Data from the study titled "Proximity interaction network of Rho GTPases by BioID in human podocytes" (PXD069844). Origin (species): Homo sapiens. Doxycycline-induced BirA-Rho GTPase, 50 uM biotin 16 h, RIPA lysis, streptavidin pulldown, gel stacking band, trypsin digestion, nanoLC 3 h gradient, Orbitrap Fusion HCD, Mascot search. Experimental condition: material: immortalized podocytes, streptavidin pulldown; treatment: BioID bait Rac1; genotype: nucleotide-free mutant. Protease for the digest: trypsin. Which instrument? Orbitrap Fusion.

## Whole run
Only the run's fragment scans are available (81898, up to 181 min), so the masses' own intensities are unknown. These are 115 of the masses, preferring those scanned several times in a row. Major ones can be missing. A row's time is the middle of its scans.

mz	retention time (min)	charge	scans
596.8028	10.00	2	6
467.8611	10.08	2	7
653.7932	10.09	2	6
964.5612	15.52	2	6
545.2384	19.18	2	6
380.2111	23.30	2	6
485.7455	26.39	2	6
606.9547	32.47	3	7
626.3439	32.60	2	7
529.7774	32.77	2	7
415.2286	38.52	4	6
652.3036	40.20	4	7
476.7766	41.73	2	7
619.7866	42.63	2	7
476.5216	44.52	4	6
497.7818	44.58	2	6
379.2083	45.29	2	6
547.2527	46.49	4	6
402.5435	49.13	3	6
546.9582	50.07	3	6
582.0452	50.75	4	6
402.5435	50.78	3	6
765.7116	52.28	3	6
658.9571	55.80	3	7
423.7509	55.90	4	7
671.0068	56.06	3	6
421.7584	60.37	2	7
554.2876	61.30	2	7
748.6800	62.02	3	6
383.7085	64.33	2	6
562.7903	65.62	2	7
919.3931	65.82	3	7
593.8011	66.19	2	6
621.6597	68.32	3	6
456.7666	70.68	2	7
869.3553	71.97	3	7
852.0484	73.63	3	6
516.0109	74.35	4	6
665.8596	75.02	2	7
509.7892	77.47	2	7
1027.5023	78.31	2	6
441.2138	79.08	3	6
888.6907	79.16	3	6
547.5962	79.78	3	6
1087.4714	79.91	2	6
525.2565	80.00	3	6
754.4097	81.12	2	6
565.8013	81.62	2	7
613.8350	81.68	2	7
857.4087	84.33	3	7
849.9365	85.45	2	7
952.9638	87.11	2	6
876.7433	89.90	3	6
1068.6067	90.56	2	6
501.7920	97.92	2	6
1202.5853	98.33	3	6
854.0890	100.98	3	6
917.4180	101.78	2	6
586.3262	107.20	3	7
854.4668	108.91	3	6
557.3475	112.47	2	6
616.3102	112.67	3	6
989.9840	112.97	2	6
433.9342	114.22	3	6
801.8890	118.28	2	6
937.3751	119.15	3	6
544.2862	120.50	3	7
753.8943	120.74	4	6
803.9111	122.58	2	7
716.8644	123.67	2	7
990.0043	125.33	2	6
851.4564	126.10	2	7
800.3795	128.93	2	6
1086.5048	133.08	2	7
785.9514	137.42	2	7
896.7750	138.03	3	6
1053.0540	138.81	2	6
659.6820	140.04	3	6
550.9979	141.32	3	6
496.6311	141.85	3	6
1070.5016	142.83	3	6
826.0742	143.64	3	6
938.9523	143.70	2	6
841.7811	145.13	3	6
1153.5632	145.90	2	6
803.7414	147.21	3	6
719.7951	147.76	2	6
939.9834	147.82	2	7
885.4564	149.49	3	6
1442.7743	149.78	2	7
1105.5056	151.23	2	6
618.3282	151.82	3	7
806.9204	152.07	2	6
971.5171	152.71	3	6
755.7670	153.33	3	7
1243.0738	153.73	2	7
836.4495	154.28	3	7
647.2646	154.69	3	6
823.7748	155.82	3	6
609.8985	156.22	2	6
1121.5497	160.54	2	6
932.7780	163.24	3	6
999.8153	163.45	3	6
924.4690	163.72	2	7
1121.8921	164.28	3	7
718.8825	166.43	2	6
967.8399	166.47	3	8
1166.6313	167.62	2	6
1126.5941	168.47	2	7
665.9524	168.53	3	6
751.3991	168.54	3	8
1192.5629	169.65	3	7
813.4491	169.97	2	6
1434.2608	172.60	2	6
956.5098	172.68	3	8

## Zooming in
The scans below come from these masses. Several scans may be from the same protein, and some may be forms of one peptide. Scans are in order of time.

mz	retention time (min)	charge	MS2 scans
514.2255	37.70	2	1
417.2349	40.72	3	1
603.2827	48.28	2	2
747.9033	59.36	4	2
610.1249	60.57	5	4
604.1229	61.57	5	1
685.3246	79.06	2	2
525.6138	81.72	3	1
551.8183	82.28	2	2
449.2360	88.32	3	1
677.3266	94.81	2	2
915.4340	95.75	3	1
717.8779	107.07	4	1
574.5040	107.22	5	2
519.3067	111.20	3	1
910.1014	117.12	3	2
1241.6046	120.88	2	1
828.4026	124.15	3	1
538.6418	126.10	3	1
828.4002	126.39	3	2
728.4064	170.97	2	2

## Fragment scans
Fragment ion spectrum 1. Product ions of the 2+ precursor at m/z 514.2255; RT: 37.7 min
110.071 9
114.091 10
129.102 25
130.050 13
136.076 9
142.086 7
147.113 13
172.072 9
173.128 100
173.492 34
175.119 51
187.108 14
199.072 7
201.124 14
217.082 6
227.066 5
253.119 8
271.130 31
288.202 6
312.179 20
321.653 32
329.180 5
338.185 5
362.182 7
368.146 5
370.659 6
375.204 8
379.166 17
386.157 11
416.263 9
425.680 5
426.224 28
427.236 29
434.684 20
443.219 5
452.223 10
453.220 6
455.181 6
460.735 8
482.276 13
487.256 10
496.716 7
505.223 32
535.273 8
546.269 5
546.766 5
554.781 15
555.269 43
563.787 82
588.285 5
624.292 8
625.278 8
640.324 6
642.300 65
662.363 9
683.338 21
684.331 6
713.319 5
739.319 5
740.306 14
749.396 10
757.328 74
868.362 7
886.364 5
What each peak is: y1 (175.119); y2 (312.179); y3 (426.224); y4 (555.269); y5 (642.300); y5^2 (321.653); y6 (757.328); y6^2 (379.166); y7 (886.364); b1 (142.086); b2 (271.130); b3 (386.157); y5-H2O (624.292); y5-NH3 (625.278); y6-H2O (739.319); y6-NH3 (740.306); y7-H2O (868.362); y7-H2O^2 (434.684); b2-H2O (253.119); b3-H2O (368.146); b4-H2O (455.181); a1 (114.091); precursor-H2O^2 (505.223); internal-SE-H2O (199.072); internal-SE (217.082); imm(H) (110.071)
Match: (+27.99)-LEDSENHR [85%]; alternatively something unlisted [15%]
Protein: Rho guanine nucleotide exchange factor 7 (ARHGEF7, Q14155)

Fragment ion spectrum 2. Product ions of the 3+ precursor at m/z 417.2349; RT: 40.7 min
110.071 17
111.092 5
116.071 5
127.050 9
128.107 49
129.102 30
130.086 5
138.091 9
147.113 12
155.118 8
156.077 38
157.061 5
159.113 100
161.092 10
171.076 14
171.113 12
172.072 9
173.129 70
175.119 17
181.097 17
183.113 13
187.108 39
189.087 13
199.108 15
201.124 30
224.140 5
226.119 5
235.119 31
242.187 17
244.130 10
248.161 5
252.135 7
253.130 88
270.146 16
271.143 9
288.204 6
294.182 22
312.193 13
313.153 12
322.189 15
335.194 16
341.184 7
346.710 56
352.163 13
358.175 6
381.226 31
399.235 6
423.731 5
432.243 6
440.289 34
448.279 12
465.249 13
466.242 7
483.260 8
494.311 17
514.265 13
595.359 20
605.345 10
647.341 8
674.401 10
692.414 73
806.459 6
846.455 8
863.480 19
What each peak is: y1 (156.077); y2 (253.130); y3 (381.226); y4 (494.311); y5 (595.359); y6 (692.414); y6^2 (346.710); y7 (806.459); y8 (863.480); y8^2 (432.243); b2 (201.124); y2-H2O (235.119); y6-H2O (674.401); y8-NH3 (846.455); y8-NH3^2 (423.731); b2-H2O (183.113); b3-H2O (270.146); a2 (173.129); internal-SV-CO (159.113); internal-TS-CO (161.092); internal-TS-H2O (171.076); internal-PT-CO (171.113); internal-GN (172.072); internal-PT-H2O (181.097); internal-SV (187.108); internal-TS (189.087); internal-PT (199.108); internal-SVG-H2O (226.119); internal-IK (242.187); internal-SVG (244.130); internal-VGN (271.143); internal-PTI-H2O (294.182); internal-PTI (312.193); internal-NPT (313.153); internal-SVGN (358.175); internal-PTIK (440.289); imm(H) (110.071)
Match: VTSVGNPTIKPH [99%]
Protein: Rho guanine nucleotide exchange factor 7 (ARHGEF7, Q14155)

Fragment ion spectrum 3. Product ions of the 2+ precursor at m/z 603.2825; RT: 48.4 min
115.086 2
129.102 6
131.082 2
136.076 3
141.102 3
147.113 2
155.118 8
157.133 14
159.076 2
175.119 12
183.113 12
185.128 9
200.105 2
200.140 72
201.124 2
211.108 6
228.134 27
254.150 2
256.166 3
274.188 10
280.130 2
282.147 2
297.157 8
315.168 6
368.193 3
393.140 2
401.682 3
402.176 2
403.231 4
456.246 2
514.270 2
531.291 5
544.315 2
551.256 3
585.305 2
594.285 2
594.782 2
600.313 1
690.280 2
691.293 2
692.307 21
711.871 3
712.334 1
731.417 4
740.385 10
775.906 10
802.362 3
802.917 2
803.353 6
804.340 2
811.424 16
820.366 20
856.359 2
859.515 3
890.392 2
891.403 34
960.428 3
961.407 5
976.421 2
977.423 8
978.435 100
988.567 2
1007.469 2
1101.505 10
What each peak is: y1 (175.119); y2 (274.188); y3 (403.231); y4 (531.291); y5 (692.307); y6 (820.366); y7 (891.403); y8 (978.435); b2 (228.134); b3 (315.168); y6-H2O (802.362); y6-H2O^2 (401.682); y6-NH3^2 (402.176); y8-H2O (960.428); y8-NH3 (961.407); b2-NH3 (211.108); b3-H2O (297.157); b4-H2O (368.193); a2 (200.140); precursor-H2O^2 (594.285); internal-SA-CO (131.082); internal-SA (159.076); internal-LS-H2O (183.113); internal-AQ (200.105); internal-LS (201.124); precursor-H2O^2 M+1 (594.782)
Match: NLSAQC(+58.01)QEVR [99%]
Protein: Rho guanine nucleotide exchange factor 7 (ARHGEF7, Q14155)

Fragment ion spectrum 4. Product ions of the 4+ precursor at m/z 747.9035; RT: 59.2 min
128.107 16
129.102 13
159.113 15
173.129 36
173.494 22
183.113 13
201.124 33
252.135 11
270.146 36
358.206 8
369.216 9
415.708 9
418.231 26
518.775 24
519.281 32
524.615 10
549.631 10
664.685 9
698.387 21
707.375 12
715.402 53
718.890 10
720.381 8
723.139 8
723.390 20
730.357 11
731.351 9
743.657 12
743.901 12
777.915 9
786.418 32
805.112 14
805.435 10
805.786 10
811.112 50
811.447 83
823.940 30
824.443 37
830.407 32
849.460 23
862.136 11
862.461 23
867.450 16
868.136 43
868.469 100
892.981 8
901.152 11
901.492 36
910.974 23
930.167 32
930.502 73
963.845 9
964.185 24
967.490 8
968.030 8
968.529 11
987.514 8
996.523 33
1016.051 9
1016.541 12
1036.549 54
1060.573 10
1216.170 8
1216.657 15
What each peak is: y4 (418.231); y5 (519.281); y7 (715.402); y7^2 (358.206); y10 (1036.549); y10^2 (518.775); y15^2 (786.418); y15^3 (524.615); y19^2 (996.523); y19^3 (664.685); y20^2 (1060.573); y20^3 (707.375); y23^2 (1216.170); y23^3 (811.112); y25^3 (868.136); y26^3 (901.152); y27^3 (930.167); y28^3 (963.845); y28^4 (723.139); b2 (201.124); y1-H2O (129.102); y19-H2O^2 (987.514); b2-H2O (183.113); b3-H2O (270.146); b4-H2O (369.216); b19-H2O^2 (968.030); b19-NH3^2 (968.529); a2 (173.129); precursor-NH3^4 (743.657); y28^4 M+1 (723.390); precursor-NH3^4 M+1 (743.901); y23^3 M+1 (811.447); y25^3 M+1 (868.469); y27^3 M+1 (930.502); y28^3 M+1 (964.185)
Match: VTSVGNPTIKPHSVPSHTLPSHPVTPSSK [90%]
Protein: Rho guanine nucleotide exchange factor 7 (ARHGEF7, Q14155)

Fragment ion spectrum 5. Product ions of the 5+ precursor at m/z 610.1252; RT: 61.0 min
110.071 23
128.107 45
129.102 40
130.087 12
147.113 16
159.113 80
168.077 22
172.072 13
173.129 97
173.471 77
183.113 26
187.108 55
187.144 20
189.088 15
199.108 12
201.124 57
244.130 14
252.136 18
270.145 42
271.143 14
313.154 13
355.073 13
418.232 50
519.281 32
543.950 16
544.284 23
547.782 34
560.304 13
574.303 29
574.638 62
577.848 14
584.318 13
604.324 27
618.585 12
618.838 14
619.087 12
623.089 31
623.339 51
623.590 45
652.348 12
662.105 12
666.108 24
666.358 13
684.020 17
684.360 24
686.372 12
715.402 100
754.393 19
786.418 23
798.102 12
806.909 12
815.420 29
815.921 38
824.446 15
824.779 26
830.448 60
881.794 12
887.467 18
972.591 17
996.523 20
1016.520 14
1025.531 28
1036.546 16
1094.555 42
What each peak is: -
Match: unknown

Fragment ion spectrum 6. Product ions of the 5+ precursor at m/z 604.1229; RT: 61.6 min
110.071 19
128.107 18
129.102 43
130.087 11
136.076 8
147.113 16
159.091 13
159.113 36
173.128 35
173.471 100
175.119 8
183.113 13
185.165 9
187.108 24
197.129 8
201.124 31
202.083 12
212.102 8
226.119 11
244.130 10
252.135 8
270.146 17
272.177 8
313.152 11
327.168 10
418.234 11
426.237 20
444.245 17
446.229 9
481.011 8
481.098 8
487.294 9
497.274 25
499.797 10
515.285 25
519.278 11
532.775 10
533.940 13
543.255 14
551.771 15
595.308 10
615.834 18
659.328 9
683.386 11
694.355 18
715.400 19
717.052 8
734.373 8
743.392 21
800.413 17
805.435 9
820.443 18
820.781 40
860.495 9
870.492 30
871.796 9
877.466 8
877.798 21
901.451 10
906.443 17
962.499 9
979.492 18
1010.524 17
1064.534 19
What each peak is: y1 (147.113); y4 (418.234); y5 (519.278); y7 (715.400); y10 (1064.534); y10^2 (532.775); y15^2 (800.413); y15^3 (533.940); y19^2 (1010.524); y23^3 (820.443); y25^3 (877.466); b2 (201.124); b5 (444.245); y1-H2O (129.102); y1-NH3 (130.087); b2-H2O (183.113); b3-H2O (270.146); b5-H2O (426.237); a2 (173.128); internal-SVG-H2O (226.119); internal-SVG (244.130); internal-NPT (313.152); imm(H) (110.071); y23^3 M+1 (820.781); y25^3 M+1 (877.798)
Match: VTSVGNPTIKPHSVPSHTLPS(+27.99)HPVTPSSK [30%]; alternatively something unlisted [70%]
Protein: Rho guanine nucleotide exchange factor 7 (ARHGEF7, Q14155), if the peptide is right

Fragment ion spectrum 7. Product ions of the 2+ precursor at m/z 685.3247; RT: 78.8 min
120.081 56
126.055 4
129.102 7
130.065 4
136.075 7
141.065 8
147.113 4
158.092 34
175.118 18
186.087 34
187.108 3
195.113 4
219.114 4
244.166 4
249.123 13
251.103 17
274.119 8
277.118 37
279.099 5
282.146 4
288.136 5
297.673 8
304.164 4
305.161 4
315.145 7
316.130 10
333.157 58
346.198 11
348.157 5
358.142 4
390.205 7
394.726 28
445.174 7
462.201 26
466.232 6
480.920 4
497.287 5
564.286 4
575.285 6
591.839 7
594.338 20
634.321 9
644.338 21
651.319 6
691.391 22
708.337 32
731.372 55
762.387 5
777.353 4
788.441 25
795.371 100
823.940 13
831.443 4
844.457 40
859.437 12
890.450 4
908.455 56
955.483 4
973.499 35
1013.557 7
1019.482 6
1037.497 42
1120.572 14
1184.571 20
What each peak is: y1 (175.118); y2 (304.164); y4 (564.286); y5 (651.319); y6 (708.337); y7 (795.371); y8 (908.455); y9 (1037.497); y10 (1184.571); b2 (186.087); b3 (333.157); b4 (462.201); b5 (575.285); y6-CH4SO (644.338); y7-CH4SO (731.372); y7-H2O (777.353); y8-CH4SO (844.457); y8-H2O (890.450); y9-CH4SO (973.499); y9-H2O (1019.482); y10-CH4SO (1120.572); b3-H2O (315.145); b3-NH3 (316.130); b4-NH3 (445.174); a2 (158.092); a3 (305.161); internal-AF (219.114); internal-FE-CO (249.123); internal-FE (277.118); internal-AFE (348.157); internal-FEI (390.205); imm(F) (120.081)
Match: NAFEISGSM(+15.99)IER [99%]
Protein: Rho guanine nucleotide exchange factor 7 (ARHGEF7, Q14155)
Probably mixed in: DYEPPSPSPAPGAPPPPPQR (3+), giving b2 (279.099); y4 (497.287); y5 (594.338); y6 (691.391); y7 (788.441); y10 (1013.557)

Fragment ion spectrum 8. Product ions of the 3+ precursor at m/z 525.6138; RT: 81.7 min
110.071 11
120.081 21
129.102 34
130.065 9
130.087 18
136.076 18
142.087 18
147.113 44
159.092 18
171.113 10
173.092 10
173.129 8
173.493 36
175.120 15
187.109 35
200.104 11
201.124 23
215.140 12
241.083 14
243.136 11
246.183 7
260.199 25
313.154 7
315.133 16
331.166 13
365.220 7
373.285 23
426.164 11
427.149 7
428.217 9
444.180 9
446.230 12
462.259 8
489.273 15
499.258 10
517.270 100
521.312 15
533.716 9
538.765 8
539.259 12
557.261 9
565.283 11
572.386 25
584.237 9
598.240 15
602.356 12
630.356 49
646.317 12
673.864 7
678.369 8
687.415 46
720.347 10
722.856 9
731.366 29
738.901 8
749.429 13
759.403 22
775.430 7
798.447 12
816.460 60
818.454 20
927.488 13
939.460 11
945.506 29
What each peak is: y1 (147.113); y2 (260.199); y3 (373.285); y5 (572.386); y6 (687.415); y7 (816.460); y8 (945.506); b4 (446.230); b5 (517.270); b6 (630.356); b7 (759.403); y1-NH3 (130.087); y7-H2O (798.447); y8-H2O (927.488); b4-H2O (428.217); b5-H2O (499.258); a5 (489.273); internal-LE (243.136); internal-DAQ (315.133); internal-STAA (331.166); internal-EDAQ (444.180)
Match: K(+58.01)STAALEEDAQILK [75%]; alternatively something unlisted [25%]
Protein: Rho guanine nucleotide exchange factor 7 (ARHGEF7, Q14155) (or a close relative), if the peptide is right

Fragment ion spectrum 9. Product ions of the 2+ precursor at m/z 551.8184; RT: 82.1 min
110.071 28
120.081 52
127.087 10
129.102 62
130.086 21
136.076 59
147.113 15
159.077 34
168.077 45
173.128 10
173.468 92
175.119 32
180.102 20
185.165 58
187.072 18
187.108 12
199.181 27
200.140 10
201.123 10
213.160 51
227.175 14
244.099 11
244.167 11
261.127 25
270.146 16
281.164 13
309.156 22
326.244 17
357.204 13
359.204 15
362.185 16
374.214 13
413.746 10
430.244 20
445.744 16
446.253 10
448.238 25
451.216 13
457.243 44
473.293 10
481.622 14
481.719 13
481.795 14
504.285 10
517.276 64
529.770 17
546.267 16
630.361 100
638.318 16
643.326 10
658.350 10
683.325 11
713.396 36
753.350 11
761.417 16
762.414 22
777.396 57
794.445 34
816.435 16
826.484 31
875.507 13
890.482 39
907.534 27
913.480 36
What each peak is: y1 (175.119); y3 (359.204); y4 (430.244); y5 (517.276); y6 (630.361); y7 (777.396); y8 (890.482); y8^2 (445.744); b2 (213.160); b3 (326.244); y7-CH4SO (713.396); y8-CH4SO (826.484); y8-CH4SO^2 (413.746); a2 (185.165); internal-LLM(+15.99) (374.214)
Match: VLLM(+15.99)LSASPR [80%]; alternatively VLIM(+15.99)LSASPR [15%]
Mass alone cannot separate the I and L versions.
Protein: Rho guanine nucleotide exchange factor 7 (ARHGEF7, Q14155) (or a close relative)

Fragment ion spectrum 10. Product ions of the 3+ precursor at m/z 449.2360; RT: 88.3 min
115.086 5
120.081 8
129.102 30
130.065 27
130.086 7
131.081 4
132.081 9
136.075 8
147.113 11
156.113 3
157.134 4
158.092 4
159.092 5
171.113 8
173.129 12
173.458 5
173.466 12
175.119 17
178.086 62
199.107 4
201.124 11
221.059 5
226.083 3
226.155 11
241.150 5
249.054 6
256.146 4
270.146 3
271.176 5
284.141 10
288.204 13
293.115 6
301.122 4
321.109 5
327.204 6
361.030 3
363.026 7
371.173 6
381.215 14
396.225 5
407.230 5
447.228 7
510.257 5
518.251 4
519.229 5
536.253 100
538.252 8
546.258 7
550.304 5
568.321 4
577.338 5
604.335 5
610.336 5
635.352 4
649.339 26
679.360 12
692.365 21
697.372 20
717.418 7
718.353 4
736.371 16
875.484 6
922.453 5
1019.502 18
What each peak is: y1 (175.119); y2 (288.204); y4 (536.253); y5 (649.339); y6 (736.371); y7 (922.453); y8 (1019.502); y8^2 (510.257); b2 (199.107); b3 (327.204); b5 (610.336); b6 (697.372); y1-NH3 (158.092); y2-NH3 (271.176); y4-NH3 (519.229); y6-H2O (718.353); b4-NH3 (407.230); b6-H2O (679.360); a2 (171.113); internal-SL-CO (173.129); internal-SL (201.124); internal-SC(+58.01)-CO (221.059); internal-PK (226.155); internal-SC(+58.01) (249.054); internal-PW-CO (256.146); internal-PW (284.141); internal-PWS (371.173); imm(W) (159.092)
Match: TPKPWSLSC(+58.01)LR [99%]
Protein: Rho guanine nucleotide exchange factor 7 (ARHGEF7, Q14155)

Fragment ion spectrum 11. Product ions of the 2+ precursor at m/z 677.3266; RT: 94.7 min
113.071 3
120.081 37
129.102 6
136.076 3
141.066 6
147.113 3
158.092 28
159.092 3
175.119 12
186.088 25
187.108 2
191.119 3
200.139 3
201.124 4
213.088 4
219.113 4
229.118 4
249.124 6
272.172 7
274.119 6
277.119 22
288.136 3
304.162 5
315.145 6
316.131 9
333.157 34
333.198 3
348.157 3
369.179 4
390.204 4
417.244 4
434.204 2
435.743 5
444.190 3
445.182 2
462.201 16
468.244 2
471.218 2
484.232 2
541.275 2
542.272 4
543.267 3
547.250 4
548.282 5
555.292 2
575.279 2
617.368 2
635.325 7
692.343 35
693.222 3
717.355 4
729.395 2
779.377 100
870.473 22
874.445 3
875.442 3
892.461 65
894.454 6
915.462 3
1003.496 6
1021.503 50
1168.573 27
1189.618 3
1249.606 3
Against scan 7, this peptide measures about 16.00 Da lighter. Recurring here: that scan's b2, b3, b4, b5, y1 and y2. Shifted by that mass: scan 7's y4 to 548.282, y5 to 635.325, y6 to 692.343, y7 to 779.377, y8 to 892.461.
What each peak is: y1 (175.119); y2 (304.162); y3 (417.244); y4 (548.282); y5 (635.325); y6 (692.343); y7 (779.377); y8 (892.461); y9 (1021.503); y10 (1168.573); b2 (186.088); b3 (333.157); b4 (462.201); b5 (575.279); y8-H2O (874.445); y8-NH3 (875.442); y9-H2O (1003.496); b3-H2O (315.145); b3-NH3 (316.131); b4-H2O (444.190); a2 (158.092); a4 (434.204); internal-AF-CO (191.119); internal-IS (201.124); internal-AF (219.113); internal-FE-CO (249.124); internal-FE (277.119); internal-AFE (348.157); internal-FEI (390.204); imm(F) (120.081)
Match: NAFEISGSMIER [99%]
Protein: Rho guanine nucleotide exchange factor 7 (ARHGEF7, Q14155)

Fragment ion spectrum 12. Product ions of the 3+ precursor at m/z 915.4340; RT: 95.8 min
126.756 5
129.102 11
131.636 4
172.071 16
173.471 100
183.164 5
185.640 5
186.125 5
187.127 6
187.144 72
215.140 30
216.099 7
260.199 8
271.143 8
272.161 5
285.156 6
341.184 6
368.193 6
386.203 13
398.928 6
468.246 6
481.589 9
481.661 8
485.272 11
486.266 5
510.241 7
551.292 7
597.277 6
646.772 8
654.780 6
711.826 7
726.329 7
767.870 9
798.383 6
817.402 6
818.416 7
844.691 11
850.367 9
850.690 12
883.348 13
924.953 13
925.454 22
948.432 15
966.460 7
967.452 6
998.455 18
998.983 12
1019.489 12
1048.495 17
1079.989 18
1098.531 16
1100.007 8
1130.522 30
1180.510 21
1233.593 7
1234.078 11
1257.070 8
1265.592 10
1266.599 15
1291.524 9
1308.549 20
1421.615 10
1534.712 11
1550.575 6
What each peak is: y8 (948.432); y9 (1019.489); y9^2 (510.241); y10 (1180.510); y11 (1308.549); y11^2 (654.780); y12 (1421.615); y13 (1534.712); y13^2 (767.870); y14^2 (817.402); y16^2 (924.953); y17^2 (998.455); y18^2 (1079.989); y19^2 (1130.522); y22^2 (1265.592); b2 (215.140); b3 (272.161); b4 (386.203); b5 (485.272); y11-NH3 (1291.524); y17-CH4SO^2 (966.460); y22-NH3^2 (1257.070); b4-H2O (368.193); b5-NH3 (468.246); a2 (187.144); internal-GN (172.071); internal-SQ (216.099); internal-GNV (271.143); internal-LGN (285.156); y16^2 M+1 (925.454)
Match: TLGNVTYM(+15.99)SQVLIQC(+58.01)AGSEEKNER [99%]
Protein: Rho guanine nucleotide exchange factor 7 (ARHGEF7, Q14155)

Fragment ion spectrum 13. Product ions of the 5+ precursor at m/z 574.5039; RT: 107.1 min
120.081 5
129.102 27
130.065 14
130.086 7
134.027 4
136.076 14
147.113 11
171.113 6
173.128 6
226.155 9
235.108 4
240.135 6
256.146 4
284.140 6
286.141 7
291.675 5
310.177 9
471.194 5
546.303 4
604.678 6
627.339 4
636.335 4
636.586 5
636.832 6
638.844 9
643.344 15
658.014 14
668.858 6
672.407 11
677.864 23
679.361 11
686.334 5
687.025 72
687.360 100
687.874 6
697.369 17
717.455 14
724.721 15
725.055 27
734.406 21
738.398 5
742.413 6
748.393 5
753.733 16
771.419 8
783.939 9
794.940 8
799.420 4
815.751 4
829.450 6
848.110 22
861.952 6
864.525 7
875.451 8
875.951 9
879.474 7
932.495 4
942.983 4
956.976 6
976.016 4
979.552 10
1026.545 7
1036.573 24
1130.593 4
What each peak is: y1 (147.113); y2 (310.177); y3 (471.194); y11^2 (638.844); y12^2 (687.360); y14^2 (771.419); y17^3 (658.014); y18^3 (687.025); y19^3 (724.721); y20^3 (753.733); y21^3 (815.751); y22^3 (848.110); b6 (697.369); b13^2 (748.393); y1-H2O (129.102); y1-NH3 (130.086); b6-H2O (679.361); b8-H2O (879.474); a2 (171.113); internal-PK (226.155); internal-PW-CO (256.146); internal-PW (284.140); imm(Y) (136.076); y19^3 M+1 (725.055)
Match: TPKPWSLSC(+58.01)LRPAPPLRPSAALC(+58.01)YK [99%]
Protein: Rho guanine nucleotide exchange factor 7 (ARHGEF7, Q14155)

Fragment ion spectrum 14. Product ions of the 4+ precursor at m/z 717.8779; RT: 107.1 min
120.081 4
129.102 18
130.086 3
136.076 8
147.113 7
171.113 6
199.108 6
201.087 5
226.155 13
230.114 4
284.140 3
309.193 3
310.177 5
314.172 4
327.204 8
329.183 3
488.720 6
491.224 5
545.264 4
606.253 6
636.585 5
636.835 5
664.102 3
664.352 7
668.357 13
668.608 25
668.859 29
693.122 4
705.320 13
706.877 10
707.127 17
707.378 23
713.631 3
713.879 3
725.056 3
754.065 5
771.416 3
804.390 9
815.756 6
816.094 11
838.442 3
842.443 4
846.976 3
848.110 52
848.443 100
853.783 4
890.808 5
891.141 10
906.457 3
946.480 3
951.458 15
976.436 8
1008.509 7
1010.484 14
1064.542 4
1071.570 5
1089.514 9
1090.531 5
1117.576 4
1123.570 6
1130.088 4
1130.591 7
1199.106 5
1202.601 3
Same neutral mass as scan 13, in a different charge state and at about the same time. Recurring here: that scan's y1, y2, y14^2, y21^3 and y22^3.
What each peak is: y1 (147.113); y2 (310.177); y14^2 (771.416); y20^2 (1130.088); y21^3 (815.756); y22^3 (848.110); y23^3 (890.808); y23^4 (668.357); b2 (199.108); b3 (327.204); b11^2 (664.352); b23^3 (853.783); y1-H2O (129.102); y1-NH3 (130.086); y13-H2O^2 (713.879); b3-H2O (309.193); a2 (171.113); precursor-NH3^4 (713.631); internal-SAA (230.114); imm(Y) (136.076); y23^4 M+1 (668.608); y23^4 M+2 (668.859); y21^3 M+1 (816.094); y22^3 M+1 (848.443); y23^3 M+1 (891.141); y20^2 M+1 (1130.591)
Match: TPKPWSLSC(+58.01)LRPAPPLRPSAALC(+58.01)YK [90%]
Protein: Rho guanine nucleotide exchange factor 7 (ARHGEF7, Q14155)

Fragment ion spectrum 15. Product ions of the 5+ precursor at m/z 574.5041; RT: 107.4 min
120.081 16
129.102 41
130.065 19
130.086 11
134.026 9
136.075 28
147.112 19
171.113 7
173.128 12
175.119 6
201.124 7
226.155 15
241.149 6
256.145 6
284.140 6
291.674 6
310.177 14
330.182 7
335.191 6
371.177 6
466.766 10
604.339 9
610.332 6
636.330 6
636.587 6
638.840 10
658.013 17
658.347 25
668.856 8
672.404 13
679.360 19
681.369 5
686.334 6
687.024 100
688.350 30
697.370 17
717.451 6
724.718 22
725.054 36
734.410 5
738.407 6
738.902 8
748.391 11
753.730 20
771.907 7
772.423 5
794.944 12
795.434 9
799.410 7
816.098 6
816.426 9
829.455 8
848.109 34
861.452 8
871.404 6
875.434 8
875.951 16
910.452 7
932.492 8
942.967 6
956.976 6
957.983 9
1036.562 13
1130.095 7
The same precursor as scan 13 and at about the same time. Recurring here: that scan's y1, y2, y11^2, y17^3, y18^3, y19^3, y20^3 and y22^3.
What each peak is: y1 (147.112); y2 (310.177); y11^2 (638.840); y16^3 (604.339); y17^3 (658.013); y18^3 (687.024); y19^3 (724.718); y20^2 (1130.095); y20^3 (753.730); y22^3 (848.109); b5 (610.332); b6 (697.370); b13^2 (748.391); y1-H2O (129.102); y1-NH3 (130.086); b6-H2O (679.360); a2 (171.113); internal-SL-CO (173.128); internal-SL (201.124); internal-PK (226.155); internal-PW-CO (256.145); internal-PW (284.140); imm(Y) (136.075); y17^3 M+1 (658.347); y19^3 M+1 (725.054)
Match: TPKPWSLSC(+58.01)LRPAPPLRPSAALC(+58.01)YK [90%]
Protein: Rho guanine nucleotide exchange factor 7 (ARHGEF7, Q14155)

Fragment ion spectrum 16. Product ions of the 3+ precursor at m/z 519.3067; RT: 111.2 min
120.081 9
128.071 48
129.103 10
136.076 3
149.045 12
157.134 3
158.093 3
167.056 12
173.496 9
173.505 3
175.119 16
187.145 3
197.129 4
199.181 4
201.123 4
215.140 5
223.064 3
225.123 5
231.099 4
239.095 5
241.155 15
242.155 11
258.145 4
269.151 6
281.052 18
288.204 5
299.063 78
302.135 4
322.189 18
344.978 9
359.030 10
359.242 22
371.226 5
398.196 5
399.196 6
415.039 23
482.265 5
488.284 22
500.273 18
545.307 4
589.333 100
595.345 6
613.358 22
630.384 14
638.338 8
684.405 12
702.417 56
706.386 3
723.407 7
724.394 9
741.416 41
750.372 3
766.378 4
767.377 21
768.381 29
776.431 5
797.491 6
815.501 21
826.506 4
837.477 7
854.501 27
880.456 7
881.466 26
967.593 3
What each peak is: y1 (175.119); y2 (288.204); y3 (359.242); y4 (488.284); y5 (589.333); y6 (702.417); y7 (815.501); b2 (258.145); b4 (500.273); b5 (613.358); b6 (741.416); b7 (854.501); b8 (967.593); y1-NH3 (158.093); y6-H2O (684.405); y7-H2O (797.491); b4-H2O (482.265); b5-H2O (595.345); b6-H2O (723.407); b6-NH3 (724.394); b7-NH3 (837.477); a7 (826.506); internal-LT-CO (187.145); internal-LT-H2O (197.129); internal-LT (215.140); internal-TE (231.099); internal-TEA (302.135)
Match: KELELQILTEAIR [99%]
Protein: Rho guanine nucleotide exchange factor 7 (ARHGEF7, Q14155)

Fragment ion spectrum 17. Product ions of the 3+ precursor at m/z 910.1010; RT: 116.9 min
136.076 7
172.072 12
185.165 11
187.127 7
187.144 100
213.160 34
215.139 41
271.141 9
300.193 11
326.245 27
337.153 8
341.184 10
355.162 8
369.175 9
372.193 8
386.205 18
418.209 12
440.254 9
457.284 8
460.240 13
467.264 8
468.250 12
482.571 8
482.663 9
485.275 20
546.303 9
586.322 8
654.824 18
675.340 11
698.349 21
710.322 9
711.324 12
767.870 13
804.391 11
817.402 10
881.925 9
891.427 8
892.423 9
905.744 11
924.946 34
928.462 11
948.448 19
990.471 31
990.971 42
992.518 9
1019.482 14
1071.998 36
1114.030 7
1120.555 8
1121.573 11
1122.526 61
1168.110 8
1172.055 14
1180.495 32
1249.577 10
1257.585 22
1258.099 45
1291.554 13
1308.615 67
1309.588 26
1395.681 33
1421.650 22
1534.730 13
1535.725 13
Relative to scan 12, this peptide measures about 16.00 Da lighter. Shared peaks include scan 12's b5, y8, y9, y10, y13, y13^2, y14^2 and y16^2. Shifted by that mass, divided by the ion's charge: that scan's y17^2 to 990.471, y18^2 to 1071.998, y19^2 to 1122.526, y22^2 to 1257.585.
What each peak is: y3 (418.209); y4 (546.303); y5 (675.340); y6 (804.391); y7 (891.427); y8 (948.448); y9 (1019.482); y10 (1180.495); y12 (1421.650); y12^2 (711.324); y13 (1534.730); y13^2 (767.870); y14^2 (817.402); y16^2 (924.946); y17^2 (990.471); y18^2 (1071.998); y19^2 (1122.526); y20^2 (1172.055); y22^2 (1257.585); b2 (215.139); b4 (386.205); b5 (485.275); b6 (586.322); b4-NH3 (369.175); b5-H2O (467.264); b5-NH3 (468.250); a2 (187.144); internal-GN (172.072); internal-VL-CO (185.165); internal-VL (213.160); internal-GNV (271.141); internal-VLI (326.245); internal-EKN (372.193); imm(Y) (136.076); y17^2 M+1 (990.971); y13 M+1 (1535.725)
Match: TLGNVTYMSQVLIQC(+58.01)AGSEEKNER [99%]
Protein: Rho guanine nucleotide exchange factor 7 (ARHGEF7, Q14155)

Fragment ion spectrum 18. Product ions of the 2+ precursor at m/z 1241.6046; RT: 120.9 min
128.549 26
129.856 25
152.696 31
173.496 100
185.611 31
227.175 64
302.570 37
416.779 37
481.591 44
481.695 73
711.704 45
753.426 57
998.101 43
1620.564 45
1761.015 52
What each peak is: y6 (753.426); b2 (227.175)
Match: ILVSC(+58.01)NNQQDLQEWVEHLQK [60%]; alternatively something unlisted [40%]
Protein: Rho guanine nucleotide exchange factor 7 (ARHGEF7, Q14155), if the peptide is right

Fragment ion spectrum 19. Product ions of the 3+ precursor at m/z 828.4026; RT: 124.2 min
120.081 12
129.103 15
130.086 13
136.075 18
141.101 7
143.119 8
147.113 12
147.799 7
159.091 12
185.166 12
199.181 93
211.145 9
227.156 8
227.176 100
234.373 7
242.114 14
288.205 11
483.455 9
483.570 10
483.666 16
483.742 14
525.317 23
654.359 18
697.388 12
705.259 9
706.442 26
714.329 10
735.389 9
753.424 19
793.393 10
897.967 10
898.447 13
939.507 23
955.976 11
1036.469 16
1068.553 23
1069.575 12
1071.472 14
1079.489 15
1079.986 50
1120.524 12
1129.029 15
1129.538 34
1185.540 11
What each peak is: y1 (147.113); y4 (525.317); y5 (654.359); y6 (753.424); y7 (939.507); y8 (1068.553); y14^2 (898.447); y17^2 (1079.489); y18^2 (1129.029); y19^2 (1185.540); b2 (227.176); y1-H2O (129.103); y1-NH3 (130.086); a2 (199.181); imm(W) (159.091); y18^2 M+1 (1129.538)
Match: ILVSC(+58.01)NN(+0.98)QQDLQEWVEHLQK [50%]; alternatively ILVSC(+58.01)N(+0.98)NQQDLQEWVEHLQK [20%]; alternatively ILVSC(+58.01)NNQQ(+0.98)DLQEWVEHLQK [10%]; alternatively ILVSC(+58.01)NNQ(+0.98)QDLQEWVEHLQK [5%]
Too few site-determining ions to place the modification firmly.
Protein: Rho guanine nucleotide exchange factor 7 (ARHGEF7, Q14155)

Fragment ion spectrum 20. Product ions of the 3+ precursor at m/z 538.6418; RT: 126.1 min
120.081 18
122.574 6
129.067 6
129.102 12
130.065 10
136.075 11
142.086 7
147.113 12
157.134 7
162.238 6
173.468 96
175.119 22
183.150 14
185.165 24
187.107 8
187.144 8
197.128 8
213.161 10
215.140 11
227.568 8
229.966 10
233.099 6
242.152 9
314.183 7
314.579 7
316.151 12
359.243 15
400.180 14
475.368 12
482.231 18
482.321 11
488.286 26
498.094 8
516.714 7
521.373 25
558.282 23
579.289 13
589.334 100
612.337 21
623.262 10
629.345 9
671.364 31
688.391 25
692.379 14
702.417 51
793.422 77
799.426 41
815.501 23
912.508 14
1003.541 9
Relative to scan 16, the neutral mass is about 58.01 Da heavier. The peaks in common include that scan's y1, y3, y4, y5, y6 and y7. Moved by the same mass: that scan's b2 to 316.151, b4 to 558.282, b5 to 671.364, b6 to 799.426, b7 to 912.508.
What each peak is: y1 (175.119); y3 (359.243); y4 (488.286); y5 (589.334); y6 (702.417); y7 (815.501); b2 (316.151); b4 (558.282); b5 (671.364); b6 (799.426); b7 (912.508)
Match: K(+58.01)ELELQILTEAIR [70%]; alternatively something unlisted [30%]
Protein: Rho guanine nucleotide exchange factor 7 (ARHGEF7, Q14155), if the peptide is right

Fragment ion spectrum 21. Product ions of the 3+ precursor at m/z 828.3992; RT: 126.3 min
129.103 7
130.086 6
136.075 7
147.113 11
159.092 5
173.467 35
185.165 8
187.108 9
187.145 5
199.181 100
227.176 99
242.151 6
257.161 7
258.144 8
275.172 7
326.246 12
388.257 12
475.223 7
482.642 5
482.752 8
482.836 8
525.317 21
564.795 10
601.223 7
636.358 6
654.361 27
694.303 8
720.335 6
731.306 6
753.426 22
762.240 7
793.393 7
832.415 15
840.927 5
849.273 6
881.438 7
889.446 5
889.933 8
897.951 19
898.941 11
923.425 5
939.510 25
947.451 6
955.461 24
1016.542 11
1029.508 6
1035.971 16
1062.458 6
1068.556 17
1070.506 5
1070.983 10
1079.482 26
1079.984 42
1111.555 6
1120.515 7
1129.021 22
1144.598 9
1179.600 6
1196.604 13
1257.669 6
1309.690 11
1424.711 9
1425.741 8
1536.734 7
What each peak is: y1 (147.113); y2 (275.172); y3 (388.257); y4 (525.317); y5 (654.361); y6 (753.426); y7 (939.510); y8 (1068.556); y9 (1196.604); y10 (1309.690); y11 (1424.711); y13^2 (840.927); y14^2 (897.951); y15^2 (955.461); y16^2 (1035.971); y17^2 (1079.482); y18^2 (1129.021); b2 (227.176); b3 (326.246); y1-H2O (129.103); y1-NH3 (130.086); y2-H2O (257.161); y2-NH3 (258.144); y5-H2O (636.358); y9-NH3 (1179.600); y13-NH3^2 (832.415); y14-NH3^2 (889.446); y17-NH3^2 (1070.983); y18-NH3^2 (1120.515); a2 (199.181); internal-VS (187.108); internal-LQ (242.151); imm(W) (159.092); y17^2 M+1 (1079.984)
Match: ILVSC(+58.01)N(+0.98)NQQDLQEWVEHLQK [85%]; alternatively ILVSC(+58.01)NN(+0.98)QQDLQEWVEHLQK [10%]
Too few site-determining ions to place the modification firmly.
Protein: Rho guanine nucleotide exchange factor 7 (ARHGEF7, Q14155)

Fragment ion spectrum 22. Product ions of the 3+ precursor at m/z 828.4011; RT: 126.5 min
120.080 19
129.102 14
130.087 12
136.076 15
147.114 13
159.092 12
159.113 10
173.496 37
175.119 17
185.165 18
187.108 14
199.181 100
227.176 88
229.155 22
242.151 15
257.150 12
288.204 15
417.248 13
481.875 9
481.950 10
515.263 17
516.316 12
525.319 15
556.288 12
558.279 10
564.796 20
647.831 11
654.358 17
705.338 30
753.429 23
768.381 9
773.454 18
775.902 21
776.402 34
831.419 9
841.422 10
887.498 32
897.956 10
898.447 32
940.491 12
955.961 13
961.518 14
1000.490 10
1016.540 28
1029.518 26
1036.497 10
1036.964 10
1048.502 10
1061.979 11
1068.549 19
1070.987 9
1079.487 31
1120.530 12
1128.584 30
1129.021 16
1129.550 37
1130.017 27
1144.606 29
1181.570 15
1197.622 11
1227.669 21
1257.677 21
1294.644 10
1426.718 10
What each peak is: y1 (147.114); y4 (525.319); y5 (654.358); y6 (753.429); y8 (1068.549); y14^2 (897.956); y17^2 (1079.487); y18^2 (1129.021); b2 (227.176); y1-H2O (129.102); y1-NH3 (130.087); y12-NH3^2 (768.381); y17-NH3^2 (1070.987); b5-H2O (556.288); a2 (199.181); imm(W) (159.092)
Match: ILVSC(+58.01)N(+0.98)NQQDLQEWVEHLQK [25%]; alternatively ILVSC(+58.01)NNQ(+0.98)QDLQEWVEHLQK [15%]; alternatively ILVSC(+58.01)NNQQDLQ(+0.98)EWVEHLQK [15%]; alternatively ILVSC(+58.01)NNQQ(+0.98)DLQEWVEHLQK [15%]; alternatively something unlisted [30%]
Too few site-determining ions to place the modification firmly.
Protein: Rho guanine nucleotide exchange factor 7 (ARHGEF7, Q14155), if the peptide is right

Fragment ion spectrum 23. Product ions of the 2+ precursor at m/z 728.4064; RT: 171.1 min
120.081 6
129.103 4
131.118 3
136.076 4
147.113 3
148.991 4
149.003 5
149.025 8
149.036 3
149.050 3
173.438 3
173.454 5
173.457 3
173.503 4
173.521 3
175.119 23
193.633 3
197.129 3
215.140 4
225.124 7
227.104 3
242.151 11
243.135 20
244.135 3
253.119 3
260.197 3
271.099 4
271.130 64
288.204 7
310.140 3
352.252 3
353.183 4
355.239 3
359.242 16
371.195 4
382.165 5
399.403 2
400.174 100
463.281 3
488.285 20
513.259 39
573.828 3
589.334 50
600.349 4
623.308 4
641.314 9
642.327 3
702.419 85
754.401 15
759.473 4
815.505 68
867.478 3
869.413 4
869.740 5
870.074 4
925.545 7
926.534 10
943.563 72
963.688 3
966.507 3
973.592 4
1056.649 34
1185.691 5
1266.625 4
Against scan 16, the neutral mass is about 100.10 Da lighter. Recurring here: that scan's y1, y2, y3, y4, y5, y6 and y7. Shifted by that mass: that scan's b4 to 400.174 (b3 here), b5 to 513.259 (b4 here), b6 to 641.314 (b5 here), b7 to 754.401 (b6 here).
What each peak is: y1 (175.119); y2 (288.204); y3 (359.242); y4 (488.285); y5 (589.334); y6 (702.419); y7 (815.505); y8 (943.563); y9 (1056.649); y10 (1185.691); b2 (271.130); b3 (400.174); b4 (513.259); b5 (641.314); b6 (754.401); y8-H2O (925.545); y8-NH3 (926.534); y8-H2O^2 (463.281); b2-H2O (253.119); b3-H2O (382.165); b5-H2O (623.308); a2 (243.135); internal-LT-H2O (197.129); internal-LT (215.140); internal-LQ (242.151); internal-ELQ-H2O (353.183); internal-ELQ (371.195)
Match: (+27.99)-ELELQILTEAIR [90%]
Protein: Rho guanine nucleotide exchange factor 7 (ARHGEF7, Q14155)

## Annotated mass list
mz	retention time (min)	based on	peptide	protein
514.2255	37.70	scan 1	(+27.99)-LEDSENHR	ARHGEF7
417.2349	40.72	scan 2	VTSVGNPTIKPH	ARHGEF7
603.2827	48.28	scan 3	NLSAQC(+58.01)QEVR	ARHGEF7
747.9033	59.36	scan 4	VTSVGNPTIKPHSVPSHTLPSHPVTPSSK	ARHGEF7
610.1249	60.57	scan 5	unlabelled	-
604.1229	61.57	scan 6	VTSVGNPTIKPHSVPSHTLPS(+27.99)HPVTPSSK (only a guess)	ARHGEF7, if the peptide is right
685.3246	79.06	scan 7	NAFEISGSM(+15.99)IER	ARHGEF7
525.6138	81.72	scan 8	K(+58.01)STAALEEDAQILK (uncertain)	ARHGEF7 (or a close relative), if the peptide is right
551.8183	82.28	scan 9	VLLM(+15.99)LSASPR (I or L uncertain)	ARHGEF7 (or a close relative)
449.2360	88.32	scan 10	TPKPWSLSC(+58.01)LR	ARHGEF7
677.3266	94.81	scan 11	NAFEISGSMIER	ARHGEF7
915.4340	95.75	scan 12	TLGNVTYM(+15.99)SQVLIQC(+58.01)AGSEEKNER	ARHGEF7
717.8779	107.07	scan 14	TPKPWSLSC(+58.01)LRPAPPLRPSAALC(+58.01)YK	ARHGEF7
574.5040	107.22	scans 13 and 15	TPKPWSLSC(+58.01)LRPAPPLRPSAALC(+58.01)YK	ARHGEF7
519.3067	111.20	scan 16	KELELQILTEAIR	ARHGEF7
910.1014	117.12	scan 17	TLGNVTYMSQVLIQC(+58.01)AGSEEKNER	ARHGEF7
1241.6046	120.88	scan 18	ILVSC(+58.01)NNQQDLQEWVEHLQK (uncertain)	ARHGEF7, if the peptide is right
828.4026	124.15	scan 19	ILVSC(+58.01)NN(+0.98)QQDLQEWVEHLQK (site uncertain)	ARHGEF7
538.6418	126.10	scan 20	K(+58.01)ELELQILTEAIR (uncertain)	ARHGEF7, if the peptide is right
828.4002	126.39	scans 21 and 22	ILVSC(+58.01)N(+0.98)NQQDLQEWVEHLQK (site uncertain)	ARHGEF7
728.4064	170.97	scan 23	(+27.99)-ELELQILTEAIR	ARHGEF7

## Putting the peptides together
- Scans 1, 2, 3, 4, 7, 9, 10, 11, 12, 13, 14, 15, 16, 17, 19, 21 and 23: 12 peptides of Rho guanine nucleotide exchange factor 7 (ARHGEF7, Q14155). These scans cover residues 443-452, 455-467, 476-499, 507-516, 536-575, 579-607 and 646-670 of its 803 residues. 1 of the peptides could also come from a close relative. Scans 6, 8, 18, 20 and 22 may belong here too.